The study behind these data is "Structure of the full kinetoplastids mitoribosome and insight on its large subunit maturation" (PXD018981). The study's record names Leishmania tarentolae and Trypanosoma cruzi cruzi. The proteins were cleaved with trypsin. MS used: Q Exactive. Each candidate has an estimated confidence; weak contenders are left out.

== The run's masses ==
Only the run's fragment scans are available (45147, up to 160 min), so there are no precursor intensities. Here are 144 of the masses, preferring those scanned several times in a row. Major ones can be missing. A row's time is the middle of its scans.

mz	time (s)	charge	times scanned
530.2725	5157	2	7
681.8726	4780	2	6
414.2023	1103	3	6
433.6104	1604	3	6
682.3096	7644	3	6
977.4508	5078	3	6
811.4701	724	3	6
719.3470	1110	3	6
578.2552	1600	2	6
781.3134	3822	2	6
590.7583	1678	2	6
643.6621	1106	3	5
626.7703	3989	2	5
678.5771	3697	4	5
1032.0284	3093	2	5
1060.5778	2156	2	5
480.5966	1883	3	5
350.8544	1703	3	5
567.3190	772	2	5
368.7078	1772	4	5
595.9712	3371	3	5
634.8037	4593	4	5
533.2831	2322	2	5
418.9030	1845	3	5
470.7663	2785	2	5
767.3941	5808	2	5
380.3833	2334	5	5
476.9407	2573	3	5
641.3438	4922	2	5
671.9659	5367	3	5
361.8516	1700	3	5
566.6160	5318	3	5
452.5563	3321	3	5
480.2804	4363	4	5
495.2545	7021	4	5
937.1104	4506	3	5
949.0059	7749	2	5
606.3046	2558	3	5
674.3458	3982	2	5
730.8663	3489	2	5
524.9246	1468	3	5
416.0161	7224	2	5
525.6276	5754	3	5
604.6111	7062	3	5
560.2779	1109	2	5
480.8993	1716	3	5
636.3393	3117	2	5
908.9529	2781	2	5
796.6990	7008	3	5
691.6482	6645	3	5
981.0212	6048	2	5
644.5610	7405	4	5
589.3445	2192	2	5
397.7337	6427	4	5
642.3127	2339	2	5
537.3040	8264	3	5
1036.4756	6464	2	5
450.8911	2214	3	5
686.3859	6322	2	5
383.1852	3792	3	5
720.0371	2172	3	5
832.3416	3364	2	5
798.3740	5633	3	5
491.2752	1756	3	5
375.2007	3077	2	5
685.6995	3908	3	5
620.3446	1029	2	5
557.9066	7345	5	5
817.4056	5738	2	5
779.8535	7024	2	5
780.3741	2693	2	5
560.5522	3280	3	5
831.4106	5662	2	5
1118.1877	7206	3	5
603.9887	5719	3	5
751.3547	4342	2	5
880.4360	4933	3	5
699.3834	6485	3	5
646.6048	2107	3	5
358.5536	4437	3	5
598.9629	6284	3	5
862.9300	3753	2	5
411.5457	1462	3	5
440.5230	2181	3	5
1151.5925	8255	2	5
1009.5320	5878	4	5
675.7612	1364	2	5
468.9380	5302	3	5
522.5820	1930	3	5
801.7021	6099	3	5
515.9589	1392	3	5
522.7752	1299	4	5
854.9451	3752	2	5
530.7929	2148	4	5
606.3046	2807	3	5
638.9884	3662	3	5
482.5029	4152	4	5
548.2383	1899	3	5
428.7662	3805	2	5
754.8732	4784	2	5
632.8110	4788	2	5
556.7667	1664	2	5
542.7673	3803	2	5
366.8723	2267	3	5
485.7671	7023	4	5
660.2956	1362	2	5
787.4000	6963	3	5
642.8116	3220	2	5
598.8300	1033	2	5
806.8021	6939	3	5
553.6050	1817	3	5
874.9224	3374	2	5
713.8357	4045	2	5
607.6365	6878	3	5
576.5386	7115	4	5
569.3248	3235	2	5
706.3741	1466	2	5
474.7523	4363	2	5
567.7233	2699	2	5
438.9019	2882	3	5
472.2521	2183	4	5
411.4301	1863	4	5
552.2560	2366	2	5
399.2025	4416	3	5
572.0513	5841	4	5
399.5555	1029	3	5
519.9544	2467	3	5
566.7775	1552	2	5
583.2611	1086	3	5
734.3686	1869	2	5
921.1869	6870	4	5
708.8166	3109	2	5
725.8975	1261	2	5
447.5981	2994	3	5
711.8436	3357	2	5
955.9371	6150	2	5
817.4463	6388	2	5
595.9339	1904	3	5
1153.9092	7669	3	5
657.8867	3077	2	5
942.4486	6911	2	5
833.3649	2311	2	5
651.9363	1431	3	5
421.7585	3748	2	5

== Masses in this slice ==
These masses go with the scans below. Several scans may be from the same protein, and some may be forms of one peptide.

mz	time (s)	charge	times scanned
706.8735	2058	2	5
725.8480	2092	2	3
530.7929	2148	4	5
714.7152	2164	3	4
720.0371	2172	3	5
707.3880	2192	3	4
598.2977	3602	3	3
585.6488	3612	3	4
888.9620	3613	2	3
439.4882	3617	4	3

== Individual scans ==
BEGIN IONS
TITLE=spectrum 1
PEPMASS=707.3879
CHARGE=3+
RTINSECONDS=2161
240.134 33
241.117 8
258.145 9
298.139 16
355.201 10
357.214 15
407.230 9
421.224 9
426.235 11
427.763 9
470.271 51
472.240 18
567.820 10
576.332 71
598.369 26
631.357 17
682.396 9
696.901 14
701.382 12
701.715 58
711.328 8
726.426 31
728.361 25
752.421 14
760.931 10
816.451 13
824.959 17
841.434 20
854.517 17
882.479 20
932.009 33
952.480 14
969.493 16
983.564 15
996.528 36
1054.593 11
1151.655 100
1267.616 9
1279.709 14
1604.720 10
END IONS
Fragment ions:
  470.271 y4
  598.369 y5
  726.426 y6
  854.517 y7
  427.763 y7 2+
  983.564 y8
  1054.593 y9
  1151.655 y10
  576.332 y10 2+
  1279.709 y11
  696.901 y12 2+
  760.931 y13 2+
  824.959 y14 2+
  882.479 y15 2+
  932.009 y16 2+
  996.528 y17 2+
  258.145 b2
  357.214 b3
  472.240 b4
  728.361 b6
  841.434 b7
  421.224 b7 2+
  969.493 b8
  355.201 y6-NH3 2+
  567.820 y10-NH3 2+
  631.357 y11-H2O 2+
  752.421 y13-NH3 2+
  816.451 y14-NH3 2+
  240.134 b2-H2O
  241.117 b2-NH3
  711.328 b6-NH3
  952.480 b8-NH3
  701.382 prec-H2O 3+
  701.715 prec-NH3 3+
  298.139 int(PAE)
  426.235 int(PAEK)
Candidates, best first:
* KEVDQQLQPAEKQKPTPR: firm, 99%

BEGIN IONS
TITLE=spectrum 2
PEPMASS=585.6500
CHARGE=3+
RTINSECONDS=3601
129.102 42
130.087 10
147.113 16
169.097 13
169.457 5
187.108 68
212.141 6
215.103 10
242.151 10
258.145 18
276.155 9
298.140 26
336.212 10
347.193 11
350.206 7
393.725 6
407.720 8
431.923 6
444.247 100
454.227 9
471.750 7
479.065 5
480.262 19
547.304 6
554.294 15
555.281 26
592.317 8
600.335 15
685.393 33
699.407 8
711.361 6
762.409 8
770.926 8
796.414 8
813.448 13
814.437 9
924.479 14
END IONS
Fragment ions:
  147.113 y1
  276.155 y2
  347.193 y3
  444.247 y4
  685.393 y6
  813.448 y7
  770.926 y13 2+
  547.304 y14 3+
  215.103 b2
  600.335 b5
  699.407 b6
  350.206 b6 2+
  814.437 b7
  407.720 b7 2+
  471.750 b8 2+
  592.317 b10 2+
  129.102 y1-H2O
  130.087 y1-NH3
  258.145 y2-H2O
  554.294 y5-H2O
  555.281 y5-NH3
  762.409 y13-NH3 2+
  796.414 b7-H2O
  924.479 b8-H2O
  187.108 a2
  169.097 int(PA)
  242.151 int(QL)
  298.140 int(PAE)
Candidates, best first:
* DVKKEVDQQLQPAEK: firm, 99%

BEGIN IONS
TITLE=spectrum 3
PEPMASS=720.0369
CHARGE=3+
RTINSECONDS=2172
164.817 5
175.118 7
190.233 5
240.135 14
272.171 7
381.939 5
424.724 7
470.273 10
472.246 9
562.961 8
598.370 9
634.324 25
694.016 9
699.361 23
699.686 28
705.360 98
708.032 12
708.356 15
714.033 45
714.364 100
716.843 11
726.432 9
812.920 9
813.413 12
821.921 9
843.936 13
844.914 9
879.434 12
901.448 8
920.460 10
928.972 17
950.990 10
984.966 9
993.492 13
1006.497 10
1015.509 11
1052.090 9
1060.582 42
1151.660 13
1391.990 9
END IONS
Against scan 1, this peptide measures about 37.95 Da heavier. Recurring here: that scan's b4, y4, y5 and y6. Shifted by that mass, divided by the ion's charge: that scan's y14 2+ to 843.936, y15 2+ to 901.448, y16 2+ to 950.990, y17 2+ to 1015.509.
Fragment ions:
  175.118 y1
  272.171 y2
  470.273 y4
  598.370 y5
  726.432 y6
  843.936 y14 2+
  901.448 y15 2+
  950.990 y16 2+
  634.324 y16 3+
  1015.509 y17 2+
  472.246 b4
  716.843 b12 2+
  844.914 b14 2+
  1006.497 y17-H2O 2+
  240.135 b2-H2O
  714.033 prec-H2O 3+
  714.364 prec-NH3 3+
Candidates, best first:
* KEVDQQLQPAEKQKPTPR and a calcium ion in place of two protons (+37.947 Da), position not fixed by the fragments: good, 90%

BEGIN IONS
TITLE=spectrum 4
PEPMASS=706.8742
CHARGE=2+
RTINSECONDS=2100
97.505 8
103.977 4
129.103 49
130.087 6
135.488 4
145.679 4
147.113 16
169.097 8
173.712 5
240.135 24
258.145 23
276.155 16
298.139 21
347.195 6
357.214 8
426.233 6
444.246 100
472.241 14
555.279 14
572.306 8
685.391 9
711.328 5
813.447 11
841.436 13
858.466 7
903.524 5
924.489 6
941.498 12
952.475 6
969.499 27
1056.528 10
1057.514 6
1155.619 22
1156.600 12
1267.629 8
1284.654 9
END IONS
Against scan 2, the neutral mass is about 342.19 Da lighter. The peaks in common include that scan's y1, y2, y3, y4, y6 and y7. Shifted by that mass: scan 2's b5 to 258.145 (b2 here), b6 to 357.214 (b3 here), b7 to 472.241 (b4 here).
Fragment ions:
  147.113 y1
  276.155 y2
  347.195 y3
  444.246 y4
  572.306 y5
  685.391 y6
  813.447 y7
  941.498 y8
  1056.528 y9
  1155.619 y10
  1284.654 y11
  258.145 b2
  357.214 b3
  472.241 b4
  841.436 b7
  969.499 b8
  129.103 y1-H2O
  130.087 y1-NH3
  426.233 y4-H2O
  555.279 y5-NH3
  924.489 y8-NH3
  1267.629 y11-NH3
  240.135 b2-H2O
  711.328 b6-NH3
  952.475 b8-NH3
  169.097 int(PA)
  298.139 int(PAE)
Candidates, best first:
* KEVDQQLQPAEK: firm, 99%

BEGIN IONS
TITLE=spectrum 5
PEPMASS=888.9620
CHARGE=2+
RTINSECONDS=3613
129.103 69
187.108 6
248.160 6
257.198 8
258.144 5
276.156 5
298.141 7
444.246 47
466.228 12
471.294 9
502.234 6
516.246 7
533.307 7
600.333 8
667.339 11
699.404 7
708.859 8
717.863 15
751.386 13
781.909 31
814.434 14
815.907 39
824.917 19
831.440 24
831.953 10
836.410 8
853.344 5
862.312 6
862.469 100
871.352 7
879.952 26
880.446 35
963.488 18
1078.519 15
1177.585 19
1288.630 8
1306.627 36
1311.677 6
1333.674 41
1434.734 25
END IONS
Fragment ions: no assignments
Candidates, best first: unassigned

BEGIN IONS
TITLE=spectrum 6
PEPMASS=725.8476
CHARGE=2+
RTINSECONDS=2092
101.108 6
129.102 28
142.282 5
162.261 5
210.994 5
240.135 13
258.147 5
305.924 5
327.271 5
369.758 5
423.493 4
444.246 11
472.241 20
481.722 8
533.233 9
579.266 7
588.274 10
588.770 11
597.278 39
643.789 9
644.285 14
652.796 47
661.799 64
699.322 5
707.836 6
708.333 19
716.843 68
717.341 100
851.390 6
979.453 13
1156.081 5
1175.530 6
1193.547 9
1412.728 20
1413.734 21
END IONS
Fragment ions:
  851.390 y7
  979.453 y8
  1193.547 y10
  597.278 y10 2+
  661.799 y11 2+
  258.147 b2
  472.241 b4
  652.796 b11 2+
  129.102 y1-H2O
  481.722 y8-NH3 2+
  1175.530 y10-H2O
  588.274 y10-H2O 2+
  588.770 y10-NH3 2+
  240.135 b2-H2O
  643.789 b11-H2O 2+
  644.285 b11-NH3 2+
  101.108 a1
  444.246 a4
  716.843 prec-H2O 2+
  717.341 prec-NH3 2+
Candidates, best first:
* KEVDQQLQPAEK + a calcium ion in place of two protons (+37.947 Da) (site open): tentative, 40%

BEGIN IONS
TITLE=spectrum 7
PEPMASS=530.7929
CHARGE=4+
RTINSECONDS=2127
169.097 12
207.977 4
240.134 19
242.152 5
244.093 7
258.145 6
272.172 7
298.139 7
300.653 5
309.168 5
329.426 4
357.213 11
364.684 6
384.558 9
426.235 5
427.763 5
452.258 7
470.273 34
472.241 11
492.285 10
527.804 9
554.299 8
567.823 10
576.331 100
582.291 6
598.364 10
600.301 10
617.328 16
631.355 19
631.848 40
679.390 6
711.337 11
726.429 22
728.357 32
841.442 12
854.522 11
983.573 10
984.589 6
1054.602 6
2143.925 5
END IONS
The same neutral mass as scan 1, in a different charge state. Shared peaks include that scan's y4, y5, y6, y7, y7 2+, y8, y9 and y10 2+.
Fragment ions:
  272.172 y2
  470.273 y4
  598.364 y5
  726.429 y6
  854.522 y7
  427.763 y7 2+
  983.573 y8
  492.285 y8 2+
  1054.602 y9
  527.804 y9 2+
  576.331 y10 2+
  384.558 y10 3+
  258.145 b2
  357.213 b3
  472.241 b4
  600.301 b5
  300.653 b5 2+
  728.357 b6
  364.684 b6 2+
  841.442 b7
  452.258 y4-H2O
  567.823 y10-NH3 2+
  631.355 y11-H2O 2+
  631.848 y11-NH3 2+
  240.134 b2-H2O
  582.291 b5-H2O
  711.337 b6-NH3
  169.097 int(PA)
  242.152 int(QL)
  244.093 int(DQ)
  298.139 int(PAE)
  426.235 int(PAEK)
Candidates, best first:
* KEVDQQLQPAEKQKPTPR: firm, 99%

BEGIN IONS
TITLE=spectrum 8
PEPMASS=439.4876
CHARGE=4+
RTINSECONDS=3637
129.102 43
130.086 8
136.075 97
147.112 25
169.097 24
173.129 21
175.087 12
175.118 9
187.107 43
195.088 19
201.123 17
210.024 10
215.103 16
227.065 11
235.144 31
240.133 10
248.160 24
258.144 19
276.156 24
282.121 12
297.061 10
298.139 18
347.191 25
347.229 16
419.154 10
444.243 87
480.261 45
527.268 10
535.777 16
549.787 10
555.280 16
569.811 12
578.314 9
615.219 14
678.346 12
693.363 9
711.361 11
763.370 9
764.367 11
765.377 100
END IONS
The same neutral mass as scan 2, at another charge. Recurring here: scan 2's b2, y1, y2, y3 and y4.
Fragment ions:
  147.112 y1
  276.156 y2
  347.191 y3
  444.243 y4
  215.103 b2
  535.777 b9 2+
  129.102 y1-H2O
  130.086 y1-NH3
  258.144 y2-H2O
  555.280 y5-NH3
  527.268 b9-NH3 2+
  187.107 a2
  298.139 int(PAE)
Candidates, best first:
* DVKKEVDQQLQPAEK: firm, 99%

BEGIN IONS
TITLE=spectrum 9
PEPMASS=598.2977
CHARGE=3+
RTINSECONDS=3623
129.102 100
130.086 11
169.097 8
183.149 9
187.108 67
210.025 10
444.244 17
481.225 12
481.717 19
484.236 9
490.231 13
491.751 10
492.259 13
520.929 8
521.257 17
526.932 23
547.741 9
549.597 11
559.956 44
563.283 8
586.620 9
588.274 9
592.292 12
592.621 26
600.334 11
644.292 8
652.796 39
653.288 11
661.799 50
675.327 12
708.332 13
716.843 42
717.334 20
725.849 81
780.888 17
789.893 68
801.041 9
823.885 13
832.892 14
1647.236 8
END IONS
Against scan 2, this peptide measures about 37.94 Da heavier. Shared peaks include scan 2's b5 and y4. Shifted by that mass, divided by the ion's charge: scan 2's y13 2+ to 789.893, y14 3+ to 559.956.
Fragment ions:
  444.244 y4
  547.741 y9 2+
  661.799 y11 2+
  725.849 y12 2+
  484.236 y12 3+
  789.893 y13 2+
  526.932 y13 3+
  559.956 y14 3+
  600.334 b5
  675.327 b11 2+
  823.885 b14 2+
  129.102 y1-H2O
  130.086 y1-NH3
  588.274 y10-H2O 2+
  652.796 y11-H2O 2+
  653.288 y11-NH3 2+
  716.843 y12-H2O 2+
  717.334 y12-NH3 2+
  780.888 y13-H2O 2+
  481.717 b8-H2O 2+
  187.108 a2
  592.292 prec-H2O 3+
  592.621 prec-NH3 3+
  169.097 int(PA)
Candidates, best first:
* DVKKEVDQQLQPAEK with a calcium ion in place of two protons (+37.947 Da) (unlocalised): good, 90%

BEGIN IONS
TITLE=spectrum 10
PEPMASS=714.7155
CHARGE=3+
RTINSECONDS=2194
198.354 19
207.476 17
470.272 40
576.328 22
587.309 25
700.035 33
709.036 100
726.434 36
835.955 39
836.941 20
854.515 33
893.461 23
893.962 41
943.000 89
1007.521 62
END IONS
Fragment ions:
  470.272 y4
  726.434 y6
  854.515 y7
  587.309 y10 2+
  835.955 y14 2+
  893.461 y15 2+
  943.000 y16 2+
  1007.521 y17 2+
  836.941 b14 2+
  709.036 prec-NH3 3+
  893.962 y15 2+ isotope
Candidates, best first:
* KEVDQQLQPAEKQKPTPR, carrying a sodium ion in place of a proton (+21.982 Da) at an undetermined site: tentative, 40%

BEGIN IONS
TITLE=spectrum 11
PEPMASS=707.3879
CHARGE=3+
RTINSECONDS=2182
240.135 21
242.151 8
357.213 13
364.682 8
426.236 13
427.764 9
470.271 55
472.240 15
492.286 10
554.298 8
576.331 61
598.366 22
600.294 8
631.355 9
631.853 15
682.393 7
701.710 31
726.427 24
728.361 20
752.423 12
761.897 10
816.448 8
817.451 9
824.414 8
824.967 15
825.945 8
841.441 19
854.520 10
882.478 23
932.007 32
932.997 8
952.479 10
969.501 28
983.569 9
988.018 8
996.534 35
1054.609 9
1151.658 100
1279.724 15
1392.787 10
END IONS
Same precursor as scan 1 and at about the same time. Recurring here: scan 1's y9, y10, y10 2+, y11, y14 2+, y15 2+, y16 2+ and y17 2+.
Fragment ions:
  470.271 y4
  598.366 y5
  726.427 y6
  854.520 y7
  427.764 y7 2+
  983.569 y8
  492.286 y8 2+
  1054.609 y9
  1151.658 y10
  576.331 y10 2+
  1279.724 y11
  1392.787 y12
  824.967 y14 2+
  882.478 y15 2+
  932.007 y16 2+
  996.534 y17 2+
  357.213 b3
  472.240 b4
  600.294 b5
  728.361 b6
  364.682 b6 2+
  841.441 b7
  969.501 b8
  761.897 b13 2+
  825.945 b14 2+
  631.355 y11-H2O 2+
  631.853 y11-NH3 2+
  752.423 y13-NH3 2+
  816.448 y14-NH3 2+
  988.018 y17-NH3 2+
  240.135 b2-H2O
  824.414 b7-NH3
  952.479 b8-NH3
  701.710 prec-NH3 3+
  242.151 int(QL)
  426.236 int(PAEK)
  554.298 int(PAEKQ)
  682.393 int(PAEKQK)
Candidates, best first:
* KEVDQQLQPAEKQKPTPR: firm, 99%

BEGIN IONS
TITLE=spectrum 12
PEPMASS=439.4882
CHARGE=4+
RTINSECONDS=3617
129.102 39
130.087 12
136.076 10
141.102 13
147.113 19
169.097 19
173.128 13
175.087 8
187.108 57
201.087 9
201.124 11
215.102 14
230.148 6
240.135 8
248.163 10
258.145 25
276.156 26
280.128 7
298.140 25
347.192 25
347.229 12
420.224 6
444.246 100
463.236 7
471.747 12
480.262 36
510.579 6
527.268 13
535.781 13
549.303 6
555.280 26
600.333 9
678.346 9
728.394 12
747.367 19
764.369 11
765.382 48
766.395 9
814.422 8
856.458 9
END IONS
Same precursor as scan 8 and at about the same time. Shared peaks include that scan's b2, b9 2+, y1, y2, y3 and y4.
Fragment ions:
  147.113 y1
  276.156 y2
  347.192 y3
  444.246 y4
  215.102 b2
  600.333 b5
  814.422 b7
  471.747 b8 2+
  535.781 b9 2+
  129.102 y1-H2O
  130.087 y1-NH3
  258.145 y2-H2O
  555.280 y5-NH3
  463.236 b8-NH3 2+
  527.268 b9-NH3 2+
  187.108 a2
  141.102 int(PA-CO)
  169.097 int(PA)
  201.087 int(AE)
  280.128 int(PAE-H2O)
  298.140 int(PAE)
Candidates, best first:
* DVKKEVDQQLQPAEK: firm, 99%

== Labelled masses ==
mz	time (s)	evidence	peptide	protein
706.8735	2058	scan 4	KEVDQQLQPAEK	Pyruvate dehydrogenase E1 component subunit alpha (O96865)
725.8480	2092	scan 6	KEVDQQLQPAEK and a calcium ion in place of two protons (+37.947 Da), position not fixed by the fragments (only a guess)	Pyruvate dehydrogenase E1 component subunit alpha (O96865), if the peptide is right
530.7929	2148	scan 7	KEVDQQLQPAEKQKPTPR	Pyruvate dehydrogenase E1 component subunit alpha (O96865)
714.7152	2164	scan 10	KEVDQQLQPAEKQKPTPR + a sodium ion in place of a proton (+21.982 Da) (site open) (only a guess)	Pyruvate dehydrogenase E1 component subunit alpha (O96865), if the peptide is right
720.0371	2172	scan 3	KEVDQQLQPAEKQKPTPR with a calcium ion in place of two protons (+37.947 Da) (unlocalised)	Pyruvate dehydrogenase E1 component subunit alpha (O96865)
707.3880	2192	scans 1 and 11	KEVDQQLQPAEKQKPTPR	Pyruvate dehydrogenase E1 component subunit alpha (O96865)
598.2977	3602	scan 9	DVKKEVDQQLQPAEK plus a calcium ion in place of two protons (+37.947 Da), site not determined	Pyruvate dehydrogenase E1 component subunit alpha (O96865)
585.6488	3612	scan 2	DVKKEVDQQLQPAEK	Pyruvate dehydrogenase E1 component subunit alpha (O96865)
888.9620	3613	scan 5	unknown	-
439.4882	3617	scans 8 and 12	DVKKEVDQQLQPAEK	Pyruvate dehydrogenase E1 component subunit alpha (O96865)

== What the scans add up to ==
- Scans 1, 2, 3, 4, 7, 8, 9, 11 and 12: 3 peptides of Pyruvate dehydrogenase E1 component subunit alpha (C3747_2g671, O96865, Trypanosoma cruzi). These scans cover residues 332-352 of its 378 residues. Scans 6 and 10 may belong here too.